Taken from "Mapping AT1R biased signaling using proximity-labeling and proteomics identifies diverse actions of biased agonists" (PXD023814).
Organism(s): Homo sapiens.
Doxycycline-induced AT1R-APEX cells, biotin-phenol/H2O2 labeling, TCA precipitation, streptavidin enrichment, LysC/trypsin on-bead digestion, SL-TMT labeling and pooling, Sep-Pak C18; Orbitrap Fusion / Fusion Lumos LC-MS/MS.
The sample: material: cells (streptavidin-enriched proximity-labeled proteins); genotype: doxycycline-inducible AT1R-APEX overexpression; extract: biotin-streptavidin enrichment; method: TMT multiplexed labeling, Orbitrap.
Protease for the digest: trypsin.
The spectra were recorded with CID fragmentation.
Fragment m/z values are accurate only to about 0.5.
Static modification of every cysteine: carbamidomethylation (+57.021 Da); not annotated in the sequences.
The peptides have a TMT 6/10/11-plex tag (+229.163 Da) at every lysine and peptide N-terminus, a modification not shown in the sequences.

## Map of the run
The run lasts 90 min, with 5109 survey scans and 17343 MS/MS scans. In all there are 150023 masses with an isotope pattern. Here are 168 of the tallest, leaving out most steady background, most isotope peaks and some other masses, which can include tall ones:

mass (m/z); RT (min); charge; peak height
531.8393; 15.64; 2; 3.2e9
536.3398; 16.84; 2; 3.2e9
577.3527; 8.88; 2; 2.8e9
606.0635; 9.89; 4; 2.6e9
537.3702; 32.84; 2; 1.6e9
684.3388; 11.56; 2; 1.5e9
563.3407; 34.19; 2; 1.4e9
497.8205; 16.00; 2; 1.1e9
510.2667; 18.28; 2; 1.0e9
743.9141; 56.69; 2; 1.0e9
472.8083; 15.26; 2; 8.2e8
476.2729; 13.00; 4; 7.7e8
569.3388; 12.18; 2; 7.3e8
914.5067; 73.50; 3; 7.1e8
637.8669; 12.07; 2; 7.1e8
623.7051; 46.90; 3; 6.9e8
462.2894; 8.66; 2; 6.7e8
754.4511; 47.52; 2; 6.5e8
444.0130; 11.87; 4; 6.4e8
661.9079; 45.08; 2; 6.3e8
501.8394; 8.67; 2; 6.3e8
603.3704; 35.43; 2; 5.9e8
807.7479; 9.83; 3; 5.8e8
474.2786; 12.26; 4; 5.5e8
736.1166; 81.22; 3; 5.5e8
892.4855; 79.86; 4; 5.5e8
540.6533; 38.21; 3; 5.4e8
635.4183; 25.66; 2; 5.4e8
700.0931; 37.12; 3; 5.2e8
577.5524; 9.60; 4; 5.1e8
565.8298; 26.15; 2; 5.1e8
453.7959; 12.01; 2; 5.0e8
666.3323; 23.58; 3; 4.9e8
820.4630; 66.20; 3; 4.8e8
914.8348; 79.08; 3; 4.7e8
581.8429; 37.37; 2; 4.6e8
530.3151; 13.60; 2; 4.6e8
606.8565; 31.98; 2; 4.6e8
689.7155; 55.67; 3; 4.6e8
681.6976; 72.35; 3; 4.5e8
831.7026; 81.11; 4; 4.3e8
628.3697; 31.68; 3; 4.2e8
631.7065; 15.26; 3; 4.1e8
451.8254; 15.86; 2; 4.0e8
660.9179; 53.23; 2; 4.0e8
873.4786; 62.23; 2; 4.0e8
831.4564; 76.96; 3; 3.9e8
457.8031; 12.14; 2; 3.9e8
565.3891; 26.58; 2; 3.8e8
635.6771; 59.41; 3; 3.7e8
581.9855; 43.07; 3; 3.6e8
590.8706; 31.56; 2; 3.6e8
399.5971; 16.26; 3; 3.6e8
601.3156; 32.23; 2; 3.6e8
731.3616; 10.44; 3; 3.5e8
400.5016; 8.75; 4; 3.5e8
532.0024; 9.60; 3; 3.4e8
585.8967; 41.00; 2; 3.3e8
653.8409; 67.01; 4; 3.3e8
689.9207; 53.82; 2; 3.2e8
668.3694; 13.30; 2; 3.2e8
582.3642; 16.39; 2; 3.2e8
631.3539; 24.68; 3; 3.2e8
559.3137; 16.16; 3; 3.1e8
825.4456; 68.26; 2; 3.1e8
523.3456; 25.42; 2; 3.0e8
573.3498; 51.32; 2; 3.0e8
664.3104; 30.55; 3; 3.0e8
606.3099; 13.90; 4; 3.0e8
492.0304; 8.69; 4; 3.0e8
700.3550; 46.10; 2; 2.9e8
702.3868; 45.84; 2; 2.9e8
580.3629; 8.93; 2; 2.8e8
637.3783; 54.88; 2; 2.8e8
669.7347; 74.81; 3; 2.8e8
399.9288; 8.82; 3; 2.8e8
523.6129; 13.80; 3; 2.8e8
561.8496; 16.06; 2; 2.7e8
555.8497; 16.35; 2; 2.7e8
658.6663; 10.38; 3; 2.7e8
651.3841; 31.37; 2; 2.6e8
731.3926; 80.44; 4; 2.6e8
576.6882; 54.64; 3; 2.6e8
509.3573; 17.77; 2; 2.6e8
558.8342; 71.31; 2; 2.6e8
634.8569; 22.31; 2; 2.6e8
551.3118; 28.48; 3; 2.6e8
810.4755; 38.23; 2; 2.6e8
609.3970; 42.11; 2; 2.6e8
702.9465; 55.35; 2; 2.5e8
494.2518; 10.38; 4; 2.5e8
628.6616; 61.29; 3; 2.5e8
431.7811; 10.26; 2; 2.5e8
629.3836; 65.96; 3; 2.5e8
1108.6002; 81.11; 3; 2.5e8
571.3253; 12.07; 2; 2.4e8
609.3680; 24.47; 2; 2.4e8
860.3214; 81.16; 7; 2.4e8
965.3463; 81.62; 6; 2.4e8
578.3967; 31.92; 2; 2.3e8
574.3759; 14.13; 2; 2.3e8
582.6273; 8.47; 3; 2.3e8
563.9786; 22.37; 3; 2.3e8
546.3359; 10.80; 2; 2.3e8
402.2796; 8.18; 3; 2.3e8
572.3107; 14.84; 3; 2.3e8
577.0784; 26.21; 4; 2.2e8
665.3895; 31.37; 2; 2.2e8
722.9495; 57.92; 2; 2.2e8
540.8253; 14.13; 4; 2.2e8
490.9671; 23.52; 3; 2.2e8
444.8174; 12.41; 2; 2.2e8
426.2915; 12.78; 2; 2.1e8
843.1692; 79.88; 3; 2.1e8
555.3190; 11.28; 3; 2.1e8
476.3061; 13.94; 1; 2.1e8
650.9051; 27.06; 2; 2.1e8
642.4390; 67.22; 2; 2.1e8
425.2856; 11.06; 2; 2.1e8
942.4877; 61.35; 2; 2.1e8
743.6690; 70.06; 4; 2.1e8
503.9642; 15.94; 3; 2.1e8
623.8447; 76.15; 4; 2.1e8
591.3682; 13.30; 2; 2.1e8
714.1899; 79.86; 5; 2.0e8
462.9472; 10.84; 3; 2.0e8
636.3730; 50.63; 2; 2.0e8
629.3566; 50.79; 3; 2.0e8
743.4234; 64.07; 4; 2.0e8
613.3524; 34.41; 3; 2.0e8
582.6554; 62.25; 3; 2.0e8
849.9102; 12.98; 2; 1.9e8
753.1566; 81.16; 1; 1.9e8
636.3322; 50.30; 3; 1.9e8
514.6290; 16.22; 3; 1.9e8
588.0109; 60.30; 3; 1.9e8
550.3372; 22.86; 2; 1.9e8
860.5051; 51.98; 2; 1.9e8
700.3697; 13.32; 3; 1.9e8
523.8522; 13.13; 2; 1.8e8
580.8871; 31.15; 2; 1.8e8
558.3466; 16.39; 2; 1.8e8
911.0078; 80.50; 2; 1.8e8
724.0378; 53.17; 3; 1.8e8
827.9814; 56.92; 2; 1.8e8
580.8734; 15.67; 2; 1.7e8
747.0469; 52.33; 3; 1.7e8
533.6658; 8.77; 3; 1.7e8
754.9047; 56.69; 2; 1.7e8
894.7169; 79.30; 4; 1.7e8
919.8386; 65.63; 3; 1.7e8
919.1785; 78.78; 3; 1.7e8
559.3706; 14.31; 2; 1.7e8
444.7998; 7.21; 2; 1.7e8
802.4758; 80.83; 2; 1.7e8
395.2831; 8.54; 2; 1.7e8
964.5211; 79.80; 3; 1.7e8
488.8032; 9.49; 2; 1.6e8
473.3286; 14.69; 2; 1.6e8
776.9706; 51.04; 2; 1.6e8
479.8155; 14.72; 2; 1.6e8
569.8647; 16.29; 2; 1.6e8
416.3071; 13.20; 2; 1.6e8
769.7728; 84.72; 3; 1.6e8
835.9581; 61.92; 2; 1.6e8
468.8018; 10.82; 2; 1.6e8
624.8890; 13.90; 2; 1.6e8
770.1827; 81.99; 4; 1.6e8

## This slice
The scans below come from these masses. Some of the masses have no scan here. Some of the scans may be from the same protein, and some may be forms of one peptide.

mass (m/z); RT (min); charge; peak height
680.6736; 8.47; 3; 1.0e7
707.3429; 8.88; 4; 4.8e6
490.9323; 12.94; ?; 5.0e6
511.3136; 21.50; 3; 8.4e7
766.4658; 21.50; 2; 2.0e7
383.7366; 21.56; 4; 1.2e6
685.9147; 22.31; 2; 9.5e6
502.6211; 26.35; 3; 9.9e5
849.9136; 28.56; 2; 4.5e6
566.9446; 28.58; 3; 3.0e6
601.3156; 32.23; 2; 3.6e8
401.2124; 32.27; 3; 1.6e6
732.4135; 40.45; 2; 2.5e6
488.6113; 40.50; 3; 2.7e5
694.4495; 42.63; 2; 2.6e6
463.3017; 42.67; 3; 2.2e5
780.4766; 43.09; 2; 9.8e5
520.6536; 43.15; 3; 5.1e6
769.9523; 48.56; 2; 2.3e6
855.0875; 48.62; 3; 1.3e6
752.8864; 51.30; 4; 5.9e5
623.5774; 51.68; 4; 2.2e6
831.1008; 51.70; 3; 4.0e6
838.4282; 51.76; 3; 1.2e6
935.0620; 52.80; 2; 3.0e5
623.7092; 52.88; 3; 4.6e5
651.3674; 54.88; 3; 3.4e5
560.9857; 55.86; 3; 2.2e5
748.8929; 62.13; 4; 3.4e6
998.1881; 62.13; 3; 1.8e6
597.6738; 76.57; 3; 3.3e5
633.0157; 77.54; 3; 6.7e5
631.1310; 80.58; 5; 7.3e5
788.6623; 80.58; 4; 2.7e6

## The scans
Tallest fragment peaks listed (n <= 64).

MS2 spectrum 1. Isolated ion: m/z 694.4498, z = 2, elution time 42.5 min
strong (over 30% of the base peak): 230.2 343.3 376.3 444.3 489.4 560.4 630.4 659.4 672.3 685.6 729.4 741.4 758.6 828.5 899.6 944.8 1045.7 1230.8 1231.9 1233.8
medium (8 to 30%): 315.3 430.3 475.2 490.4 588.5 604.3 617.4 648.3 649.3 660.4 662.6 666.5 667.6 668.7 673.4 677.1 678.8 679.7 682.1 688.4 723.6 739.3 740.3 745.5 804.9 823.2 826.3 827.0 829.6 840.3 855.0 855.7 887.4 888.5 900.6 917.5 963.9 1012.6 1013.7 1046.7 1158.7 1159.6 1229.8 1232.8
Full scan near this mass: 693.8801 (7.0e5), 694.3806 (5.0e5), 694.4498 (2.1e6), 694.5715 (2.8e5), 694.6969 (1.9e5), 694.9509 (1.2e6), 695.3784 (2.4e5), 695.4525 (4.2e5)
Possible identities:
* LTGEVVALK [near certain, 99%]
From: Cyclin-dependent kinase 2 (CDK2, P24941)
Peaks accounted for:
376.3	y1
489.4	y2
560.4	y3
659.4	y4
758.6	y5
887.4	y6
1045.7	y8
343.3	b1
444.3	b2
630.4	b4
729.4	b5
828.5	b6
899.6	b7
1012.6	b8
315.3	a1
685.6	precursor-H2O^2
490.4	y2 13C
660.4	y4 13C
829.6	b6 13C
888.5	y6 13C
900.6	b7 13C
1013.7	b8 13C
1046.7	y8 13C

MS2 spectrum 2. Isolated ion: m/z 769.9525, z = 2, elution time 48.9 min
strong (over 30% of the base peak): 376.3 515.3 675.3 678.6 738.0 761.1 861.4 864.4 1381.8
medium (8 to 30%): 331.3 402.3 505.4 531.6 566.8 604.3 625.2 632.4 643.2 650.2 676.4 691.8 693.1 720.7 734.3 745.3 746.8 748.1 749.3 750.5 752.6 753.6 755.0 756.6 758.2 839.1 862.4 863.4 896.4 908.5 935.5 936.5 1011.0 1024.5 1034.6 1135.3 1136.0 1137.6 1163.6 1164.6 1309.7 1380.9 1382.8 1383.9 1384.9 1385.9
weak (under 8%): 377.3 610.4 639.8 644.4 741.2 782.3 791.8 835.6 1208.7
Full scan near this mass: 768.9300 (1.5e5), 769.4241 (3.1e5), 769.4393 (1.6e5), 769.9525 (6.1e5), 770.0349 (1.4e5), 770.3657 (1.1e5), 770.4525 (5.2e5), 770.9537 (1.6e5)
Possible identities:
* TALYWAVEK [near certain, 99%]
From: Kinase D-interacting substrate of 220 kDa (KIDINS220, Q9ULH0)
Peaks accounted for:
376.3	y1
505.4	y2
604.3	y3
675.3	y4
861.4	y5
1024.5	y6
1137.6	y7
1208.7	y8
331.3	b1
402.3	b2
515.3	b3
864.4	b5
935.5	b6
1034.6	b7
1163.6	b8
761.1	precursor-H2O^2
377.3	y1 13C
676.4	y4 13C
862.4	y5 13C
936.5	b6 13C
1164.6	b8 13C

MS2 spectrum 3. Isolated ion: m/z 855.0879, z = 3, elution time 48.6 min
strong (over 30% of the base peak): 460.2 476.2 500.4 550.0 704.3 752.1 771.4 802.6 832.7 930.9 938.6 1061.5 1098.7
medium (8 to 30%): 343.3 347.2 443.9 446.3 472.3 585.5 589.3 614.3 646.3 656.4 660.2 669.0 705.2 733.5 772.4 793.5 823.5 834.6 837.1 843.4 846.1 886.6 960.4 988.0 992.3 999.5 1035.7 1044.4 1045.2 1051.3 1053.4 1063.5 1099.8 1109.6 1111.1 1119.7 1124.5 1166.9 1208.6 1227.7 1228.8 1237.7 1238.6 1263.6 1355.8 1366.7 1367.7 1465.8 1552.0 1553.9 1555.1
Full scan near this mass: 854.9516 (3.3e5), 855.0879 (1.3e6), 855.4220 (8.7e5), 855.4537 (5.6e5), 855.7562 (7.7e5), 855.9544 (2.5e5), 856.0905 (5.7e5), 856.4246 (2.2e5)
Possible identities:
* TEPGGSQLVEQFTQQDLEDGR [near certain, 99%]
From: Chondroitin sulfate proteoglycan 4 (CSPG4, Q6UVK1)
Peaks accounted for:
347.2	y3
476.2	y4
589.3	y5
704.3	y6
832.7	y7
960.4	y8
1061.5	y9
1208.6	y10
669.0	y11^2
1465.8	y12
733.5	y12^2
460.2	b2
886.6	b7
999.5	b8
500.4	b8^2
1098.7	b9
550.0	b9^2
1227.7	b10
1355.8	b11
752.1	b12^2
802.6	b13^2
930.9	b15^2
988.0	b16^2
1166.9	b19^2
793.5	b13-H2O^2
1035.7	b17-H2O^2
614.3	b4 or b10^2
1044.4	b17^2 or y9-NH3
705.2	y6 13C
1099.8	b9 13C
1228.8	b10 13C

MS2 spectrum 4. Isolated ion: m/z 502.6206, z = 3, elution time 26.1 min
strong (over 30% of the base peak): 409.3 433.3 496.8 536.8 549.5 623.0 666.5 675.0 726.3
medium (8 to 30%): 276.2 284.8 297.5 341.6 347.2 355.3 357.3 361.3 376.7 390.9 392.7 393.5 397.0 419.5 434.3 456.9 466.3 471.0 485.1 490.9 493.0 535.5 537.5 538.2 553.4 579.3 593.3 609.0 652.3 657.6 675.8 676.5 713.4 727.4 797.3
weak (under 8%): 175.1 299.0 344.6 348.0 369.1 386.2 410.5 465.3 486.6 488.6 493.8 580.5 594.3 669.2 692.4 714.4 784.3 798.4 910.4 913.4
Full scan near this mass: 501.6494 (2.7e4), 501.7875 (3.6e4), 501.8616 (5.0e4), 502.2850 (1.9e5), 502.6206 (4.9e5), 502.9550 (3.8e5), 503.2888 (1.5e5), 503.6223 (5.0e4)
Possible identities:
* RPIIAGMEFSR [near certain, 99%]
From: Sphingosine 1-phosphate receptor 1 (S1PR1, P21453)
Peaks accounted for:
175.1	y1
409.3	y3
538.2	y4
669.2	y5
726.3	y6
797.3	y7
910.4	y8
386.2	b1
419.5	b6^2
485.1	b7^2
549.5	b8^2
623.0	b9^2
666.5	b10^2
465.3	b2-H2O
466.3	b2-NH3
579.3	b3-NH3
692.4	b4-NH3
355.3	b4^2 or y6-NH3^2
496.8	precursor-H2O^3
580.5	b3-NH3 13C
727.4	y6 13C
798.4	y7 13C

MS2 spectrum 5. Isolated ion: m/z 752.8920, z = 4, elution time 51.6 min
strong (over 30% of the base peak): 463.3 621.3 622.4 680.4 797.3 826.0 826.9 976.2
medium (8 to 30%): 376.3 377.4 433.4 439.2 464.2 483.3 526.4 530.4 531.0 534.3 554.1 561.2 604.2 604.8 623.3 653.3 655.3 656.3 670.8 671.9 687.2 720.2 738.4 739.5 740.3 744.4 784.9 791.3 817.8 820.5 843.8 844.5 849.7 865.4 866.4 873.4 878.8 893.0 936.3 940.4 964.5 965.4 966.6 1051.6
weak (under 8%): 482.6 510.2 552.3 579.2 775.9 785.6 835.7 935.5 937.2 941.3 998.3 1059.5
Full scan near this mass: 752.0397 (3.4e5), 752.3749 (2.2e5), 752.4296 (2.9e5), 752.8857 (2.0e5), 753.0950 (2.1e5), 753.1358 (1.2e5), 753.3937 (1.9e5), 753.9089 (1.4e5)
Possible identities:
* PGVATPLVSSSDYMPM[+15.9949]APQNVSASK [toss-up, 60%]
* PGVATPLVSSSDYM[+15.9949]PMAPQNVSASK [long shot, 35%]
Localization is not certain.
From: Insulin receptor substrate 4 (IRS4, O14654)
Peaks accounted for, taking the likeliest candidate:
376.3	y1
463.3	y2
534.3	y3
621.3	y4
1059.5	y8
530.4	y8^2
483.3	b3
655.3	b5
865.4	b7
964.5	b8
1051.6	b9
670.8	b12^2
817.8	b14^2
866.4	b15^2
526.4	a4 or b9^2
464.2	y2 13C
622.4	y4 13C

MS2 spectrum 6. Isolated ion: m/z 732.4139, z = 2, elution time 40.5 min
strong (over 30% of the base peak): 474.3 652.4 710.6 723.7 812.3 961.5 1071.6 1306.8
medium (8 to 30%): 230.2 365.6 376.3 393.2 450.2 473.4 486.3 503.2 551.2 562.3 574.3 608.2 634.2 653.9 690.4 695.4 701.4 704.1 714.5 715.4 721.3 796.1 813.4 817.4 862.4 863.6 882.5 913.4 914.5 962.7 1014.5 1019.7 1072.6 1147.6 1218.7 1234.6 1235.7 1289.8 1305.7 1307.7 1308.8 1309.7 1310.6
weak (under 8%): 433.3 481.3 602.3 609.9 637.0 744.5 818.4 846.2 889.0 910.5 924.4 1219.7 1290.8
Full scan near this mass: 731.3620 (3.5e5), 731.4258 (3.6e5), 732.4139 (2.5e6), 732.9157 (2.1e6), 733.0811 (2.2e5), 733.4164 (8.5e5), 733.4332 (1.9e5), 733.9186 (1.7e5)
Possible identities:
* YGTTPLVWAAR [near certain, 99%]
From: Kinase D-interacting substrate of 220 kDa (KIDINS220, Q9ULH0)
Peaks accounted for:
503.2	y4
602.3	y5
715.4	y6
812.3	y7
913.4	y8
1014.5	y9
1071.6	y10
393.2	b1
450.2	b2
551.2	b3
652.4	b4
862.4	b6
961.5	b7
1147.6	b8
1218.7	b9
1289.8	b10
486.3	y4-NH3
634.2	b4-H2O
723.7	precursor-H2O^2
813.4	y7 13C
863.6	b6 13C
914.5	y8 13C
962.7	b7 13C
1072.6	y10 13C
1219.7	b9 13C
1290.8	b10 13C

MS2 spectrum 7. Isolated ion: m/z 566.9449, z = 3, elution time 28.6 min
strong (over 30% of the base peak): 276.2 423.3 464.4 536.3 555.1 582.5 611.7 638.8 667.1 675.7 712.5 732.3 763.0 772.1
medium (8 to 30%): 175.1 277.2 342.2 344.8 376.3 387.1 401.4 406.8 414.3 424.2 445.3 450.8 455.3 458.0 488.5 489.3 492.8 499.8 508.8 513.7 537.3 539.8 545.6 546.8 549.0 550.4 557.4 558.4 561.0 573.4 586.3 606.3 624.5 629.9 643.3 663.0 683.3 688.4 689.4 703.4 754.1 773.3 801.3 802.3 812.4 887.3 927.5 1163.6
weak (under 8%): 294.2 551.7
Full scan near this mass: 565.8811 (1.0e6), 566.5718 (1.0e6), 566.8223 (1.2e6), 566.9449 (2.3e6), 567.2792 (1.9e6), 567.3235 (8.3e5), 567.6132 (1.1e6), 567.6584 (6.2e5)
Possible identities:
* AIGDGEDEM[+15.9949]LFTR [near certain, 99%]
From: Insulin receptor substrate 4 (IRS4, O14654)
Peaks accounted for:
175.1	y1
276.2	y2
423.3	y3
536.3	y4
683.3	y5
342.2	y5^2
812.4	y6
406.8	y6^2
927.5	y7
464.4	y7^2
557.4	y9^2
414.3	b2
586.3	b4
887.3	b7
508.8	b8^2
1163.6	b9
582.5	b9^2
638.8	b10^2
712.5	b11^2
763.0	b12^2
455.3	y7-H2O^2
499.8	b8-H2O^2
573.4	b9-H2O^2
629.9	b10-H2O^2
703.4	b11-H2O^2
754.1	b12-H2O^2
643.3	b5 or y11^2
561.0	precursor-H2O^3
424.2	y3 13C
537.3	y4 13C

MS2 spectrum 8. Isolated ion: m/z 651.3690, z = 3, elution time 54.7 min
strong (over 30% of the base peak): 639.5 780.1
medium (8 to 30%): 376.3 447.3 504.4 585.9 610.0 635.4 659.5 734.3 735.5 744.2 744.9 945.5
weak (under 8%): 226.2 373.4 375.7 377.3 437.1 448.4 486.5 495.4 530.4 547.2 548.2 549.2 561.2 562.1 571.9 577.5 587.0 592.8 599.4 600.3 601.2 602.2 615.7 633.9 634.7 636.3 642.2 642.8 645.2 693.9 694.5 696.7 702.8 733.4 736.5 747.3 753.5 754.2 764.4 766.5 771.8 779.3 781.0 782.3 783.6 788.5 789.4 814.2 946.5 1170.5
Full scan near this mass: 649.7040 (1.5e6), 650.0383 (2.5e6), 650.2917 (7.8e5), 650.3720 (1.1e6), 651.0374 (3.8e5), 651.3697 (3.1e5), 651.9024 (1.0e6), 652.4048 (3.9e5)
Possible identities:
* LDYLPNPQFSTAK [near certain, 99%]
From: Plexin-D1 (PLXND1, Q9Y4D7)
Peaks accounted for:
376.3	y1
447.3	y2
548.2	y3
635.4	y4
782.3	y5
504.4	y7^2
610.0	y9^2
734.3	b4
945.5	b6
585.9	b8^2
659.5	b9^2
702.8	b10^2
530.4	y3-H2O
495.4	y7-H2O^2
693.9	b10-H2O^2
744.2	b11-H2O^2
780.1	b12-H2O^2
377.3	y1 13C
448.4	y2 13C
549.2	y3 13C
636.3	y4 13C
946.5	b6 13C

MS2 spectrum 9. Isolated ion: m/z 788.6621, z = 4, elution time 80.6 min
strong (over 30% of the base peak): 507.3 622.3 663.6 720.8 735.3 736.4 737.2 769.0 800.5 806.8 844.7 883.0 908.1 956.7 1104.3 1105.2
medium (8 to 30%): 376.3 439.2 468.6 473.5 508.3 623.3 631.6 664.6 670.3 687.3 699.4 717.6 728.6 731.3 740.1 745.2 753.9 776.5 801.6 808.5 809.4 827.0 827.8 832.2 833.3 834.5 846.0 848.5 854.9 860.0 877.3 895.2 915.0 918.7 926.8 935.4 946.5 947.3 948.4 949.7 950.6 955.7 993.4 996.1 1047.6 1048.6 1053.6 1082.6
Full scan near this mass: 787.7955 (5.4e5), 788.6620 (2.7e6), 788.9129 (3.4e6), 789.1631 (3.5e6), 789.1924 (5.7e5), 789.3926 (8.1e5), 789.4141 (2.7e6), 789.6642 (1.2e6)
Possible identities:
* YEVDQALNYFQNVHQQPLLDMK [near certain, 99%]
From: Kelch-like protein 15 (KLHL15, Q96M94)
Peaks accounted for:
376.3	y1
507.3	y2
622.3	y3
735.3	y4
848.5	y5
473.5	y6^2
776.5	y11^2
844.7	y19^3
736.4	b4
935.4	b6
1104.3	b16^2
508.3	y2 13C
623.3	y3 13C

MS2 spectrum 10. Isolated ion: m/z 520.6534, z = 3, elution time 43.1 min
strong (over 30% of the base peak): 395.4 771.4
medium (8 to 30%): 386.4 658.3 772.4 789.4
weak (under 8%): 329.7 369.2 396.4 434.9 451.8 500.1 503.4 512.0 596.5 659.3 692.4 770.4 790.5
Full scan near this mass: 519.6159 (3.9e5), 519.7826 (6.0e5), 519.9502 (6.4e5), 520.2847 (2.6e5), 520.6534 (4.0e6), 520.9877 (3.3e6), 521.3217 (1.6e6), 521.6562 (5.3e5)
Possible identities:
* AASGAAIPPLIPPR [very likely, 90%]
From: Insulin receptor substrate 4 (IRS4, O14654)
Peaks accounted for:
369.2	y3
692.4	y6
789.4	y7
395.4	y7^2
658.3	b6
329.7	b6^2
771.4	b7
386.4	b7^2
434.9	b8^2
596.5	b11^2
659.3	b6 13C
772.4	b7 13C
790.5	y7 13C

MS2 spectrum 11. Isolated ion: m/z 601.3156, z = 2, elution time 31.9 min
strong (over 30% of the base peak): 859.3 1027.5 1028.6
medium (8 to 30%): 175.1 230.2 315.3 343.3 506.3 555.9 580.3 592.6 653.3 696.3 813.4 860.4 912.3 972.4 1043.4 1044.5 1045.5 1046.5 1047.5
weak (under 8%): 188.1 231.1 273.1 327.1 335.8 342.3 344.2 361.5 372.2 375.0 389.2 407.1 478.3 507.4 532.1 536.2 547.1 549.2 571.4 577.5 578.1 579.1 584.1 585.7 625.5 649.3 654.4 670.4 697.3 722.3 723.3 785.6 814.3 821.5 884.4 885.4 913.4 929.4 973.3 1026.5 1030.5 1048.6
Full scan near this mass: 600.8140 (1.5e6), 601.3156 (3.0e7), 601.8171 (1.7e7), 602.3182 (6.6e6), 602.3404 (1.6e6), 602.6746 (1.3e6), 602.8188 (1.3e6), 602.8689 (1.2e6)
Possible identities:
* LYFCVDR [near certain, 99%]
From: Insulin receptor substrate 4 (IRS4, O14654)
Peaks accounted for:
175.1	y1
389.2	y3
549.2	y4
696.3	y5
859.3	y6
343.3	b1
506.3	b2
653.3	b3
813.4	b4
912.3	b5
1027.5	b6
273.1	y2-NH3
372.2	y3-NH3
532.1	y4-NH3
315.3	a1
478.3	a2
625.5	a3
884.4	a5
592.6	precursor-H2O^2
507.4	b2 13C
654.4	b3 13C
697.3	y5 13C
814.3	b4 13C
860.4	y6 13C
913.4	b5 13C
1028.6	b6 13C

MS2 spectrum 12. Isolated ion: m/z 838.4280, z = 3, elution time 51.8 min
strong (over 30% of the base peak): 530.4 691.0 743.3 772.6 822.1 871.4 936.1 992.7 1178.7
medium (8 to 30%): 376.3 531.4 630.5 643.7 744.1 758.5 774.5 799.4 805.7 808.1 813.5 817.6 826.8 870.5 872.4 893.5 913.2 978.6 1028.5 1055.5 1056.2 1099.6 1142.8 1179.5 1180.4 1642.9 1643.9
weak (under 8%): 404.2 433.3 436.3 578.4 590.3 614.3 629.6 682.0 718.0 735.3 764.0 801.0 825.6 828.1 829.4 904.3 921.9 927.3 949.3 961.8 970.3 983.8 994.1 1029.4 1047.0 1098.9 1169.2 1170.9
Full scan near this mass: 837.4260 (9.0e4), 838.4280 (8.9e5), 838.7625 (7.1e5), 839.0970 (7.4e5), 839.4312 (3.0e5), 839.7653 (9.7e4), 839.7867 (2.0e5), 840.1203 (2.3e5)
Possible identities:
* SSPLGQNDNSEYVPMLPGK + a sodium ion in place of a proton (+21.982 Da) (site open) [very likely, 90%]
From: Insulin receptor substrate 4 (IRS4, O14654)
Peaks accounted for:
376.3	y1
433.3	y2
530.4	y3
643.7	y4
774.5	y5
871.4	y6
436.3	y6^2
743.3	y11^2
801.0	y12^2
921.9	y14^2
1055.5	y17^2
404.2	b2
614.3	b4
799.4	b6
1028.5	b8
1142.8	b9
691.0	b11^2
772.6	b12^2
1642.9	b13
822.1	b13^2
870.5	b14^2
936.1	b15^2
992.7	b16^2
682.0	b11-H2O^2
913.2	y14-H2O^2 or b7
531.4	y3 13C
872.4	y6 13C
1029.4	b8 13C
1643.9	b13 13C

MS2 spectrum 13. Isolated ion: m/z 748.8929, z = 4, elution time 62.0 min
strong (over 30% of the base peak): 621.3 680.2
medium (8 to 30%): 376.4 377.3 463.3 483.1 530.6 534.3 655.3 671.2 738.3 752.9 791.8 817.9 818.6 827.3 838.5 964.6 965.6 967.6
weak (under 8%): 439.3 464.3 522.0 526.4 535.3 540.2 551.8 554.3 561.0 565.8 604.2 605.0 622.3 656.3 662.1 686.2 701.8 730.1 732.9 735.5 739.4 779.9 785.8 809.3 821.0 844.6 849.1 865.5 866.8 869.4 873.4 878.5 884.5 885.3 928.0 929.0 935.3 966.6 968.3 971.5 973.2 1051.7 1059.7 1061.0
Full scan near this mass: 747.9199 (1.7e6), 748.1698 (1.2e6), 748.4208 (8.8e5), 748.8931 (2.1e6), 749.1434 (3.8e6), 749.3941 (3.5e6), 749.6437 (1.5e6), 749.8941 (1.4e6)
Possible identities:
* PGVATPLVSSSDYMPMAPQNVSASK [near certain, 99%]
From: Insulin receptor substrate 4 (IRS4, O14654)
Peaks accounted for:
376.4	y1
463.3	y2
534.3	y3
621.3	y4
1059.7	y8
530.6	y8^2
680.2	y11^2
827.3	y13^2
884.5	y14^2
928.0	y15^2
971.5	y16^2
554.3	b4
655.3	b5
865.5	b7
964.6	b8
1051.7	b9
671.2	b12^2
752.9	b13^2
967.6	b17^2
483.1	b3 or b8^2
817.9	b14^2 or y13-H2O^2
464.3	y2 13C
535.3	y3 13C
622.3	y4 13C
656.3	b5 13C
965.6	b8 13C

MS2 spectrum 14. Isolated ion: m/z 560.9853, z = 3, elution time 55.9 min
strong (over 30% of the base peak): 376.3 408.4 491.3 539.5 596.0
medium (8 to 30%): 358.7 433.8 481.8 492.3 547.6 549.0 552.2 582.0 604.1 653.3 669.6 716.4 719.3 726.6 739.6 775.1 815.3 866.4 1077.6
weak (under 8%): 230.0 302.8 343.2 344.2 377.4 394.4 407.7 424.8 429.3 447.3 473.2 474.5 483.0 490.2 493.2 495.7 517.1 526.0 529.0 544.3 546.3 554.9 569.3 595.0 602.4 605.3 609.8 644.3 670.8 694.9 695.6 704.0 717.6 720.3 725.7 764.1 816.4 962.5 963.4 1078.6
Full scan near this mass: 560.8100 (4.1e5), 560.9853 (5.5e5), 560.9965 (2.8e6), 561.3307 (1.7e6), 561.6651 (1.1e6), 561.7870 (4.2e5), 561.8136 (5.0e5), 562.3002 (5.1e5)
Possible identities:
* NPQFVFDIDK [near certain, 99%]
From: Plexin-D1 (PLXND1, Q9Y4D7)
Peaks accounted for:
376.3	y1
491.3	y2
604.1	y3
719.3	y4
866.4	y5
433.8	y5^2
669.6	y9^2
569.3	b3
716.4	b4
358.7	b4^2
815.3	b5
408.4	b5^2
962.5	b6
481.8	b6^2
1077.6	b7
539.5	b7^2
596.0	b8^2
653.3	b9^2
552.2	b3-NH3
377.4	y1 13C
492.3	y2 13C
605.3	y3 13C
720.3	y4 13C
816.4	b5 13C
1078.6	b7 13C

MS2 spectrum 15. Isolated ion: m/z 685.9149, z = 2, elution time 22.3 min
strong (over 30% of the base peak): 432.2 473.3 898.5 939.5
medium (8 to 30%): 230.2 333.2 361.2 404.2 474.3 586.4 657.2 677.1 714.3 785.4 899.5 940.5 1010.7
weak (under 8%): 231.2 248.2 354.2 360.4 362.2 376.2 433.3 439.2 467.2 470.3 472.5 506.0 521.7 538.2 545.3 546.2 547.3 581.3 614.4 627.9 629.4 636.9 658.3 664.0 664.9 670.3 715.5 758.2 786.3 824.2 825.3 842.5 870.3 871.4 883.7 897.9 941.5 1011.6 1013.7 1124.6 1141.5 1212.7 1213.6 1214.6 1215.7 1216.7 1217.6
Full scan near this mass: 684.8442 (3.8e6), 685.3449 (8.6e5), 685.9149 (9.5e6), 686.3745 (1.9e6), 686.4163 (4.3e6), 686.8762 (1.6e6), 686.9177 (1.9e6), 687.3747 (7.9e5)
Possible identities:
* MAPGAGAIPK [near certain, 99%]
From: Insulin receptor substrate 4 (IRS4, O14654)
Peaks accounted for:
376.2	y1
473.3	y2
586.4	y3
842.5	y7
939.5	y8
1010.7	y9
506.0	y9^2
361.2	b1
432.2	b2
657.2	b5
714.3	b6
898.5	b8
333.2	a1
404.2	a2
629.4	a5
785.4	b7 or y6
677.1	precursor-H2O^2
362.2	b1 13C
433.3	b2 13C
474.3	y2 13C
658.3	b5 13C
715.5	b6 13C
899.5	b8 13C
940.5	y8 13C
1011.6	y9 13C

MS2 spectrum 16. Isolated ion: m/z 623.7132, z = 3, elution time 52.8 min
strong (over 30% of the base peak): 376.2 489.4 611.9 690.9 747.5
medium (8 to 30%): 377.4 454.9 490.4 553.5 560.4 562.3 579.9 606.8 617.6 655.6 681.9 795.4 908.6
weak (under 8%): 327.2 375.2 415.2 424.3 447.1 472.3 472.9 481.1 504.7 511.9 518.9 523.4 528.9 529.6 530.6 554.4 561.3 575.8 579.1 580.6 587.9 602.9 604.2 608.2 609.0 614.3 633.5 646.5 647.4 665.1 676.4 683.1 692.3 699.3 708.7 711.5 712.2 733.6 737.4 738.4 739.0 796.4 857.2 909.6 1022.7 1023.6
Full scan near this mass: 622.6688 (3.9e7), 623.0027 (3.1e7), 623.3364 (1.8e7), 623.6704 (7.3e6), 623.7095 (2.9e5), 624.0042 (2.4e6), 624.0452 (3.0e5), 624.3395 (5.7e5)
Possible identities:
* PQNLLINTEGAIK [near certain, 99%]
From: Cyclin-dependent kinase 2 (CDK2, P24941)
Peaks accounted for:
376.2	y1
489.4	y2
560.4	y3
424.3	y6^2
795.4	b5
908.6	b6
454.9	b6^2
1022.7	b7
511.9	b7^2
562.3	b8^2
655.6	b10^2
690.9	b11^2
747.5	b12^2
553.5	b8-H2O^2
681.9	b11-H2O^2
377.4	y1 13C
490.4	y2 13C
561.3	y3 13C
796.4	b5 13C
909.6	b6 13C
1023.6	b7 13C

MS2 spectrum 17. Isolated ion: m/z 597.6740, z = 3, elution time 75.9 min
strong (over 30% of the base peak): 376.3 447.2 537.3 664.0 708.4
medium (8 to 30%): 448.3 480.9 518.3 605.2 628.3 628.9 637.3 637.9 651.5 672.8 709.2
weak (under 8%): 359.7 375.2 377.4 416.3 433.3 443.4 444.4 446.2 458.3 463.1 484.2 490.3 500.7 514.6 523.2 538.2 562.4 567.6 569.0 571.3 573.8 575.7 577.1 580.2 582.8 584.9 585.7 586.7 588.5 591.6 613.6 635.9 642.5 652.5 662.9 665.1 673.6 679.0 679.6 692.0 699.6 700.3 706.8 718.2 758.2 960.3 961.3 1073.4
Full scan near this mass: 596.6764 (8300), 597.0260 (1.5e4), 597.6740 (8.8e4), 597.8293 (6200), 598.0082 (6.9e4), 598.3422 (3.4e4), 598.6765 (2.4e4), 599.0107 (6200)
Possible identities:
* NNEIMELLSAAK [near certain, 99%]
From: Ankyrin repeat- and BTB/POZ domain-containing protein 3 (ABTB3, A6QL63)
Peaks accounted for:
376.3	y1
447.2	y2
518.3	y3
605.2	y4
458.3	b2
960.3	b6
1073.4	b7
537.3	b7^2
637.3	b9^2
672.8	b10^2
708.4	b11^2
628.3	b9-H2O^2
664.0	b10-H2O^2
480.9	y7^2 or b6^2
377.4	y1 13C
448.3	y2 13C
961.3	b6 13C

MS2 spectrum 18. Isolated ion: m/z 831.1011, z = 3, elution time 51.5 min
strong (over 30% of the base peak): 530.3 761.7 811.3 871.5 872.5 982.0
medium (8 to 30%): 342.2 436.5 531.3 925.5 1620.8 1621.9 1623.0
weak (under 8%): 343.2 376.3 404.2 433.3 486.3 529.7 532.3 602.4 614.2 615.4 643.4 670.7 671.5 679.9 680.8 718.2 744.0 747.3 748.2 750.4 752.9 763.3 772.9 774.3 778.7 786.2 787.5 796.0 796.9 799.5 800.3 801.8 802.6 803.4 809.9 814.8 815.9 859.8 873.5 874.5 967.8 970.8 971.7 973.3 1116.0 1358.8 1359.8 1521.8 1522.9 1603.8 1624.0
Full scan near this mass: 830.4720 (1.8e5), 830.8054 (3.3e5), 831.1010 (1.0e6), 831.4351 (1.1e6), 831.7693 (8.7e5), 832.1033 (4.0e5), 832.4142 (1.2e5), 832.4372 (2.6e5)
Compared with scan 12, the neutral mass is about 21.98 Da lighter. Recurring here: scan 12's b2, b6, y1, y3, y4, y6 and y6^2. Moved by the same mass, divided by the ion's charge: scan 12's b11^2 to 679.9, b12^2 to 761.7, b13 to 1620.8, b13^2 to 811.3, b16^2 to 982.0.
Possible identities:
* SSPLGQNDNSEYVPMLPGK [near certain, 99%]
From: Insulin receptor substrate 4 (IRS4, O14654)
Peaks accounted for:
376.3	y1
530.3	y3
643.4	y4
871.5	y6
436.5	y6^2
970.8	y7
404.2	b2
671.5	b5
799.5	b6
679.9	b11^2
761.7	b12^2
1620.8	b13
811.3	b13^2
982.0	b16^2
531.3	y3 13C
800.3	b6 13C
872.5	y6 13C
971.7	y7 13C

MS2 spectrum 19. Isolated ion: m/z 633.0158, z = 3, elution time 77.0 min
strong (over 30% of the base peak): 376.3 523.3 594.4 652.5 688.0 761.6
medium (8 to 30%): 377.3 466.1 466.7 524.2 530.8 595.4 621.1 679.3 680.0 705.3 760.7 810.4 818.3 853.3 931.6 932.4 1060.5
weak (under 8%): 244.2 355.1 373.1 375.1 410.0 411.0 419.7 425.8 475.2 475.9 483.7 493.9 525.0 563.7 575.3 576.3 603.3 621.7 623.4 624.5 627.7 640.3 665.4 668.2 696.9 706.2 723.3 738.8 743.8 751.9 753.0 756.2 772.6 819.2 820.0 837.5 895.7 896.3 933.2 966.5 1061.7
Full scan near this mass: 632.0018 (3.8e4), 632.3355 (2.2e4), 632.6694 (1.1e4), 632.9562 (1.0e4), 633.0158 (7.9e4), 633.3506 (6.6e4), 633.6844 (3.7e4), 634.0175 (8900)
Possible identities:
* NMMVLIENEAFK [near certain, 99%]
From: Ankyrin repeat- and BTB/POZ domain-containing protein 3 (ABTB3, A6QL63)
Peaks accounted for:
376.3	y1
523.3	y2
594.4	y3
723.3	y4
837.5	y5
966.5	y6
483.7	y6^2
475.2	b2
705.3	b4
818.3	b5
931.6	b6
466.1	b6^2
1060.5	b7
530.8	b7^2
652.5	b9^2
688.0	b10^2
761.6	b11^2
679.3	b10-H2O^2 or b10-NH3^2
377.3	y1 13C
524.2	y2 13C
595.4	y3 13C
706.2	b4 13C
819.2	b5 13C
932.4	b6 13C

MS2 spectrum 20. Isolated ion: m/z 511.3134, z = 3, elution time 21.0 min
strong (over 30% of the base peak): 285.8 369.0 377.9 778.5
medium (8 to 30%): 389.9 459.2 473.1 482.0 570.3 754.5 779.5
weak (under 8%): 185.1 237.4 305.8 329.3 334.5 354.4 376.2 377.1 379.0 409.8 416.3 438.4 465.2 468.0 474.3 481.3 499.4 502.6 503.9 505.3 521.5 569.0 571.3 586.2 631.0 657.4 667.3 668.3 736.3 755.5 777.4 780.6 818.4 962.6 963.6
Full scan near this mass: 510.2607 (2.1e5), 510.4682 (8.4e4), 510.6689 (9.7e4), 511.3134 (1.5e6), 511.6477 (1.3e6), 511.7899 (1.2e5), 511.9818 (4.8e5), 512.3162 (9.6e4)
Possible identities:
* VSPPPAPSPPK [near certain, 99%]
From: Insulin receptor substrate 4 (IRS4, O14654)
Peaks accounted for:
376.2	y1
570.3	y3
285.8	y3^2
657.4	y4
754.5	y5
377.9	y5^2
416.3	b2
354.4	b5^2
778.5	b6
389.9	b6^2
438.4	b7^2
962.6	b8
482.0	b8^2
736.3	y5-H2O
369.0	y5-H2O^2
521.5	b9-H2O^2
505.3	precursor-H2O^3
571.3	y3 13C
755.5	y5 13C
779.5	b6 13C
963.6	b8 13C

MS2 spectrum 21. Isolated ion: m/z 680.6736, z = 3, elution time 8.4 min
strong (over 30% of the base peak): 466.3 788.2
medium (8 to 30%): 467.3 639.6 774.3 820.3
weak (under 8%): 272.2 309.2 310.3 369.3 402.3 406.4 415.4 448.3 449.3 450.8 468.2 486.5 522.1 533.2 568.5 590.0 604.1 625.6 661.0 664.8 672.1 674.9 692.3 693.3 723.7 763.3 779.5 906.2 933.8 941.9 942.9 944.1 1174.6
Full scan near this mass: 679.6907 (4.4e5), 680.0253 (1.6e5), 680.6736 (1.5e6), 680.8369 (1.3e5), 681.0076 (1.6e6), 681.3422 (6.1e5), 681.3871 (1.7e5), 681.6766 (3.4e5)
Possible identities: no peptide assigned

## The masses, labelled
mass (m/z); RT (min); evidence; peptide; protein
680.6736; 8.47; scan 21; no label; -
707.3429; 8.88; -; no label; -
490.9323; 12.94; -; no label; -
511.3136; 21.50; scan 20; VSPPPAPSPPK; IRS4
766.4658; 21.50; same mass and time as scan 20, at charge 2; VSPPPAPSPPK; IRS4
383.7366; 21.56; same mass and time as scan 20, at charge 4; VSPPPAPSPPK; IRS4
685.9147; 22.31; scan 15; MAPGAGAIPK; IRS4
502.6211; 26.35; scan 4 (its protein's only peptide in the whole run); RPIIAGMEFSR; S1PR1 (rests on one peptide)
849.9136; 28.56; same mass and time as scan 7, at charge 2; AIGDGEDEM[+15.9949]LFTR; IRS4
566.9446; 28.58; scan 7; AIGDGEDEM[+15.9949]LFTR; IRS4
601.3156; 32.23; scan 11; LYFCVDR; IRS4
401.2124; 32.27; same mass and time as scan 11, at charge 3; LYFCVDR; IRS4
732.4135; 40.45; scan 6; YGTTPLVWAAR; KIDINS220
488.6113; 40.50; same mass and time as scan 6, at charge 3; YGTTPLVWAAR; KIDINS220
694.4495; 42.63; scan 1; LTGEVVALK; CDK2
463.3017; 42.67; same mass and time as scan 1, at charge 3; LTGEVVALK; CDK2
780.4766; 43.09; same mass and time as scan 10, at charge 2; AASGAAIPPLIPPR; IRS4
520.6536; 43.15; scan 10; AASGAAIPPLIPPR; IRS4
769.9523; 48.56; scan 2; TALYWAVEK; KIDINS220
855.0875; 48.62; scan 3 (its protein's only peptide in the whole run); TEPGGSQLVEQFTQQDLEDGR; CSPG4 (rests on one peptide)
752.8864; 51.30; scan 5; PGVATPLVSSSDYMPM[+15.9949]APQNVSASK (site uncertain); IRS4
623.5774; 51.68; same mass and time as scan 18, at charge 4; SSPLGQNDNSEYVPMLPGK; IRS4
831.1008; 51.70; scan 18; SSPLGQNDNSEYVPMLPGK; IRS4
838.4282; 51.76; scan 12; SSPLGQNDNSEYVPMLPGK + a sodium ion in place of a proton (+21.982 Da) (site open); IRS4
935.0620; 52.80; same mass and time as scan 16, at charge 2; PQNLLINTEGAIK; CDK2
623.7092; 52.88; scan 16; PQNLLINTEGAIK; CDK2
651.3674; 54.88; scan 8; LDYLPNPQFSTAK; PLXND1
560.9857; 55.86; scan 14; NPQFVFDIDK; PLXND1
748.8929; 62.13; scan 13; PGVATPLVSSSDYMPMAPQNVSASK; IRS4
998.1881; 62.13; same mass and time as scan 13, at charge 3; PGVATPLVSSSDYMPMAPQNVSASK; IRS4
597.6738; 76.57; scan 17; NNEIMELLSAAK; ABTB3
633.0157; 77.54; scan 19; NMMVLIENEAFK; ABTB3
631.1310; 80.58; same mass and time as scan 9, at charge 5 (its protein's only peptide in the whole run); YEVDQALNYFQNVHQQPLLDMK; KLHL15 (rests on one peptide)
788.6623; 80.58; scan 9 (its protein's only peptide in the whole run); YEVDQALNYFQNVHQQPLLDMK; KLHL15 (rests on one peptide)

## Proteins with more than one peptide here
- Scans 1 and 16: 2 peptides of Cyclin-dependent kinase 2 (CDK2, P24941). These scans cover residues 25-33 and 130-142 of its 298 residues.
- Scans 2 and 6: 2 peptides of Kinase D-interacting substrate of 220 kDa (KIDINS220, Q9ULH0). These scans cover residues 169-179 and 304-312 of its 1771 residues.
- Scans 5, 7, 10, 11, 12, 13, 15, 18 and 20: 7 peptides of Insulin receptor substrate 4 (IRS4, O14654). These scans cover residues 132-145, 385-397, 655-661, 705-729, 750-760, 782-791 and 817-835 of its 1257 residues.
- Scans 8 and 14: 2 peptides of Plexin-D1 (PLXND1, Q9Y4D7). These scans cover residues 1170-1182 and 1778-1787 of its 1925 residues.
- Scans 17 and 19: 2 peptides of Ankyrin repeat- and BTB/POZ domain-containing protein 3 (ABTB3, A6QL63). These scans cover residues 992-1003 and 1053-1064 of its 1104 residues.